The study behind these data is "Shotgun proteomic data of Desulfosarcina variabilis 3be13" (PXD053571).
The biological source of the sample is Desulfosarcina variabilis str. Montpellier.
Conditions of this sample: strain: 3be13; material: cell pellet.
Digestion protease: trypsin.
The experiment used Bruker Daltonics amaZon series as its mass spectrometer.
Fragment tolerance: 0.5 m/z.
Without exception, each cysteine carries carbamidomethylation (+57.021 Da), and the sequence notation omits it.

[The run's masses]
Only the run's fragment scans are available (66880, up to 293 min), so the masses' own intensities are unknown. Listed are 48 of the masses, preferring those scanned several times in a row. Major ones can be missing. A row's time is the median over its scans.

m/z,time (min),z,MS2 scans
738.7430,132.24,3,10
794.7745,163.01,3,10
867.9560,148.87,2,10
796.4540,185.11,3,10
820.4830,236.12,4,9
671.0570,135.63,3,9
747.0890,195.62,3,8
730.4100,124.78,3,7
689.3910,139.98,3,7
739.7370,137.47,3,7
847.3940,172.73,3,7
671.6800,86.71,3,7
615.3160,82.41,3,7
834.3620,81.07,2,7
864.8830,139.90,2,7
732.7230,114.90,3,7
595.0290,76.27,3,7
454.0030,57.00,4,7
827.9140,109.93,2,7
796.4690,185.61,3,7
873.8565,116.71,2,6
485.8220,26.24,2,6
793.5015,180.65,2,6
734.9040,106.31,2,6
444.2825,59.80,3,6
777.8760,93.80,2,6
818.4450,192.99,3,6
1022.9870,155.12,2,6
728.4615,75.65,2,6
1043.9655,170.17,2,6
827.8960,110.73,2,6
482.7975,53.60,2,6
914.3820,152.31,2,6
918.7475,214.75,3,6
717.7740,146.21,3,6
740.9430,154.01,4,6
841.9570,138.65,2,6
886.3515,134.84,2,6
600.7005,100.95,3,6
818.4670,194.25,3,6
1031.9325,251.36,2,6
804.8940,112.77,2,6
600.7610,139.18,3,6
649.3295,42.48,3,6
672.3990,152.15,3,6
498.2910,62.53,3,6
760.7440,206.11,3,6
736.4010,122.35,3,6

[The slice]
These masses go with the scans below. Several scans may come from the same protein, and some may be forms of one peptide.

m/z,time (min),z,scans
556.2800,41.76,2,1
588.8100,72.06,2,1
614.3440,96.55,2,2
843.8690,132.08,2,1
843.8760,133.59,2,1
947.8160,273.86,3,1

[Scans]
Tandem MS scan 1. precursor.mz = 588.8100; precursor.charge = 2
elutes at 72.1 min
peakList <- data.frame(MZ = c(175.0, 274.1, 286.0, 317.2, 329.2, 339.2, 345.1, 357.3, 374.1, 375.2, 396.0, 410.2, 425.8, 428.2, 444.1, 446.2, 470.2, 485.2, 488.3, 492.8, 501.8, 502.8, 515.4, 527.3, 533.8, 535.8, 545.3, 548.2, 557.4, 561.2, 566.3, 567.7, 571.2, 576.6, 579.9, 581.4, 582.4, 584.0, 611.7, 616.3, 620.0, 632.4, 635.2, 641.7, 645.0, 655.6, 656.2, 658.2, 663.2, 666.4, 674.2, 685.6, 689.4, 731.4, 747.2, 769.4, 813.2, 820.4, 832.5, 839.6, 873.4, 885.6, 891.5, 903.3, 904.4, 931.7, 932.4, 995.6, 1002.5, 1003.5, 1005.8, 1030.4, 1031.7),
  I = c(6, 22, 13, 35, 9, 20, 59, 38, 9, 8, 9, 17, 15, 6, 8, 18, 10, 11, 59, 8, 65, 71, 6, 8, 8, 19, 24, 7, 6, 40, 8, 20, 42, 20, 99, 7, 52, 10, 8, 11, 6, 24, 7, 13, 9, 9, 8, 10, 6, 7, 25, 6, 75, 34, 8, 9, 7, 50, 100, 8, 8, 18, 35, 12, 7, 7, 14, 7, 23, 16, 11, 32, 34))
Peak annotations:
- 175.0: y1+
- 274.1: y2+
- 446.2: y4+
- 561.2: y5+
- 632.4: y6+
- 317.2: y6++
- 689.4: y7+
- 820.4: y8+
- 891.5: y9+
- 502.8: y10++
- 286.0: b3+
- 357.3: b4+
- 488.3: b5+
- 545.3: b6+
- 616.3: b7+
- 731.4: b8+
- 832.5: b9+
- 903.3: b10+
- 1002.5: b11+
- 428.2: y4-H2O+
- 873.4: y9-H2O+
- 339.2: b4-H2O+
- 470.2: b5-H2O+
- 527.3: b6-H2O+
- 329.2: a4+
- 345.1: y3+ or y7++
- 579.9: prec-H2O++
- 904.4: b10+ iso1
- 1003.5: b11+ iso1
Possible sequences: {"TALAMGADTAVR": "99%"}

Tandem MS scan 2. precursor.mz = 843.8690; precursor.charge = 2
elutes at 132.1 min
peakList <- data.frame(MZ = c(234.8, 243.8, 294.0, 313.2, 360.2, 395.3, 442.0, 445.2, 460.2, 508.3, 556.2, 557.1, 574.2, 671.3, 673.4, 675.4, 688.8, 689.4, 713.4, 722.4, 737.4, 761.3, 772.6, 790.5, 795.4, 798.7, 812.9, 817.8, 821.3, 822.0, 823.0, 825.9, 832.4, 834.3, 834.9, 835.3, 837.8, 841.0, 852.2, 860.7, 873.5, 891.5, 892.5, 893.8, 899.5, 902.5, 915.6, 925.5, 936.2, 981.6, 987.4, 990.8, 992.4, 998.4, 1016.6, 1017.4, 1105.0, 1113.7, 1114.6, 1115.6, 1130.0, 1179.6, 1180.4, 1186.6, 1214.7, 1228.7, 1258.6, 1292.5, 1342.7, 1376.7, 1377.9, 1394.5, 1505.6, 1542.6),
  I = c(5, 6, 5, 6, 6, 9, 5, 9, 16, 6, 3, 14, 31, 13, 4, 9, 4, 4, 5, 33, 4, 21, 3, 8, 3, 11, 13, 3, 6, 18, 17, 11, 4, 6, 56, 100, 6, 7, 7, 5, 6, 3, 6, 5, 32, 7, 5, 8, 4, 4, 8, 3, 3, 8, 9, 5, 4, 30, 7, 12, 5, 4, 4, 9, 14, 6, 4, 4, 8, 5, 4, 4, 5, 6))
Peak annotations:
- 395.3: y3+
- 1016.6: y8+
- 1113.7: y9+
- 1342.7: y11+
- 722.4: y12++
- 460.2: b4+
- 574.2: b5+
- 1179.6: b10+
- 1292.5: b11+
- 556.2: b5-H2O+
- 998.4: b9-H2O+
- 1376.7: b12-NH3+
- 557.1: b5-NH3+ or y9++
- 671.3: b6+ or y5+
- 835.3: prec-H2O++
- 1114.6: y9+ iso1
- 1377.9: b12-NH3+ iso1
Possible sequences: {"GWTDNPDTEYLTFK": "98%"}

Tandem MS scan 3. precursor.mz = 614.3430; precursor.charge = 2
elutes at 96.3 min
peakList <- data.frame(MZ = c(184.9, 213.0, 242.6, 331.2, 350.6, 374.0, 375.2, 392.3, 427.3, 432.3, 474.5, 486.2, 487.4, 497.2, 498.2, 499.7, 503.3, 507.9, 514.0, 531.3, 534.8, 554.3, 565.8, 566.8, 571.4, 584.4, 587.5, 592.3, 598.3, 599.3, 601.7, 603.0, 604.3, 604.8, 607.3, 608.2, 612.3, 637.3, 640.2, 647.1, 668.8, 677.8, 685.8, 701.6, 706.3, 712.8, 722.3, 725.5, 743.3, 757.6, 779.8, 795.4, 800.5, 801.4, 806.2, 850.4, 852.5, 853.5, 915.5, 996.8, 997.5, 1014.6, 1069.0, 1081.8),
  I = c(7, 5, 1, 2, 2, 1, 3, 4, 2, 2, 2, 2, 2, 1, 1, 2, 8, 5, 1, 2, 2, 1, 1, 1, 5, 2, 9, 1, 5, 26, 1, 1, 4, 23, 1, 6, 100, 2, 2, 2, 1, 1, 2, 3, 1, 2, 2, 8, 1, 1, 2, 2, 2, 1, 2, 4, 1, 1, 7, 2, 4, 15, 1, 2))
Peak annotations:
- 375.2: y3+
- 432.3: y4+
- 915.5: y9+
- 1014.6: y10+
- 507.9: y10++
- 427.3: b4+
- 795.4: b8+
- 725.5: y7-H2O+
- 997.5: y10-NH3+
- 604.8: prec-H2O++
Possible sequences: {"VIVDGPDVGDLK isolated at M+1": "99%"}

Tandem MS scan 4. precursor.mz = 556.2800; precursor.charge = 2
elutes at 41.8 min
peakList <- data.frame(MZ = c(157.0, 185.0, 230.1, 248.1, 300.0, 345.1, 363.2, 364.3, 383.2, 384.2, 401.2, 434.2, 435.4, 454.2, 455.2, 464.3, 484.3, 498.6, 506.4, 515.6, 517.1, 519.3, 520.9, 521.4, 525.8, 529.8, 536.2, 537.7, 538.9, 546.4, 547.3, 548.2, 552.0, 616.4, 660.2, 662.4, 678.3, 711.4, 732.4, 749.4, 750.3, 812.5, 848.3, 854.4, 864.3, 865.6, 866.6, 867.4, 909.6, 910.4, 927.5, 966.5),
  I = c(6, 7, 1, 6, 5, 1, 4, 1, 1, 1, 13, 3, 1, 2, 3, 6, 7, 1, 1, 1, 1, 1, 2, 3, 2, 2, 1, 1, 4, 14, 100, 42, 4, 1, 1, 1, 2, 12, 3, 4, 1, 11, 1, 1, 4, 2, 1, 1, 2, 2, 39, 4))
Peak annotations:
- 248.1: y2+
- 363.2: y3+
- 434.2: y4+
- 711.4: y6+
- 812.5: y7+
- 927.5: y8+
- 464.3: y8++
- 185.0: b2+
- 300.0: b3+
- 401.2: b4+
- 678.3: b6+
- 749.4: b7+
- 864.3: b8+
- 909.6: y8-H2O+
- 455.2: y8-H2O++
- 546.4: b5-H2O+
- 732.4: b7-NH3+
- 157.0: a2+
- 547.3: prec-H2O++
- 364.3: y3+ iso1
- 435.4: y4+ iso1
- 750.3: b7+ iso1
Possible sequences: {"ALDTYNADTK": "99%"}

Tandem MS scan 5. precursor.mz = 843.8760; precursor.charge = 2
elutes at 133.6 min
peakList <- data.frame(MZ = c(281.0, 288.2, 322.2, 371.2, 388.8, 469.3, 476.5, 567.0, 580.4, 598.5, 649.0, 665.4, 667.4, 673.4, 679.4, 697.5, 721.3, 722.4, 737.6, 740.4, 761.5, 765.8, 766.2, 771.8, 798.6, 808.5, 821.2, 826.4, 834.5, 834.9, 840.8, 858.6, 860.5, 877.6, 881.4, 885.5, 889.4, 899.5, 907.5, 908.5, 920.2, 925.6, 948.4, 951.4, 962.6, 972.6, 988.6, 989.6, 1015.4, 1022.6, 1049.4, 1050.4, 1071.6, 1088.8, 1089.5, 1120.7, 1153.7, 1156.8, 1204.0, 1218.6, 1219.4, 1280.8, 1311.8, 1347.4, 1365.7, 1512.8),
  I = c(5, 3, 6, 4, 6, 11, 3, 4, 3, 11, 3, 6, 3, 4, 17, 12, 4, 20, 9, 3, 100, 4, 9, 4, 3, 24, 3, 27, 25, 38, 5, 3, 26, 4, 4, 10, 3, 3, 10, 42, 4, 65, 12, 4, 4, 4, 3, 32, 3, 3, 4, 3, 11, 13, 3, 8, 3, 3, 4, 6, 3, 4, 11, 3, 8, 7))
Peak annotations:
- 322.2: y2+
- 469.3: y3+
- 673.4: y5+
- 948.4: y7+
- 1120.7: y9+
- 1280.8: y10+
- 722.4: y11++
- 766.2: y12++
- 899.5: b8+
- 1071.6: b10+
- 1218.6: b11+
- 1365.7: b12+
- 598.5: y4-H2O+
- 721.3: b7-H2O+
- 881.4: b8-H2O+
- 834.9: prec-H2O++
- 1219.4: b11+ iso1
Possible sequences: {"GVSYCATCDGFFFR": "99%"}

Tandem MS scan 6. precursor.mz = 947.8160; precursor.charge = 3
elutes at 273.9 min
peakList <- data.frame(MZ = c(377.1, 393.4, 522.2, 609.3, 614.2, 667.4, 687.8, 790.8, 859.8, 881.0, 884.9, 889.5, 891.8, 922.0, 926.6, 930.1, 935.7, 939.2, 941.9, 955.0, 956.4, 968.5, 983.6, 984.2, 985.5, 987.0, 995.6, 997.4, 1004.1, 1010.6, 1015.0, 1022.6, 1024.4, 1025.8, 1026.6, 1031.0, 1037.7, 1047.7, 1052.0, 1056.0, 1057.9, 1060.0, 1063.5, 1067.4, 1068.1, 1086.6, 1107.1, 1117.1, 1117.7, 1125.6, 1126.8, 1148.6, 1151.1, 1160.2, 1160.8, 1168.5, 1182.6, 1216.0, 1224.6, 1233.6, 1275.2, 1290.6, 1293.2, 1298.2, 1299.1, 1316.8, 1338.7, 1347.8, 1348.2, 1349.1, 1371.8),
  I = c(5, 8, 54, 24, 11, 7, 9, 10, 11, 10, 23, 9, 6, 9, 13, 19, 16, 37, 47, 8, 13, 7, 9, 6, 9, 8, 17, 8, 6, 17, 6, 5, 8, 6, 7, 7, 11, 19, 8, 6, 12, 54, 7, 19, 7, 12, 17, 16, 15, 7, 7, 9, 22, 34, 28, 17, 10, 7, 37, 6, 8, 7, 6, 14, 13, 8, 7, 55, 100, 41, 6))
Peak annotations:
- 393.4: y3+
- 522.2: y4+
- 609.3: y5+
- 1063.5: y9+
- 790.8: y14++
- 985.5: b9+
- 687.8: b12++
- 889.5: b16++
- 939.2: b17++
- 995.6: b18++
- 1060.0: b19++
- 1160.2: b21++
- 1224.6: b22++
- 1298.2: b23++
- 1348.2: b24++
- 968.5: b9-NH3+
- 930.1: b17-H2O++
- 1151.1: b21-H2O++
- 1338.7: b24-H2O++
- 1086.6: a10+
- 1233.6: a11+
- 941.9: prec-H2O+++
Possible sequences: {"ADITKEDVIEFIANMSVLELSEM[+15.9949]VK isolated at M+1": "75%"}

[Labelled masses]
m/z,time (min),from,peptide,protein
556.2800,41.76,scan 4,ALDTYNADTK,a variant or close relative of CO-methylating acetyl-CoA synthase (A0A5K7Z165)
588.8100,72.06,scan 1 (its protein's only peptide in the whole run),TALAMGADTAVR,etfB (rests on one peptide)
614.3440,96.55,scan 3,VIVDGPDVGDLK isolated at M+1,CO-methylating acetyl-CoA synthase (A0A5K7Z165)
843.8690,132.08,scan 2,GWTDNPDTEYLTFK,xdhA2
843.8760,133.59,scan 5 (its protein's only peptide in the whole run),GVSYCATCDGFFFR,Thioredoxin reductase (A0A5K7ZTZ4) (rests on one peptide)
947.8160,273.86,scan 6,ADITKEDVIEFIANMSVLELSEM[+15.9949]VK isolated at M+1 (uncertain),"rplL, if the peptide is right"

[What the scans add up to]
- Scans 3 and 4: 2 peptides of CO-methylating acetyl-CoA synthase (DSCW_28530, A0A5K7Z165, Desulfosarcina widdelii) or of its close relatives.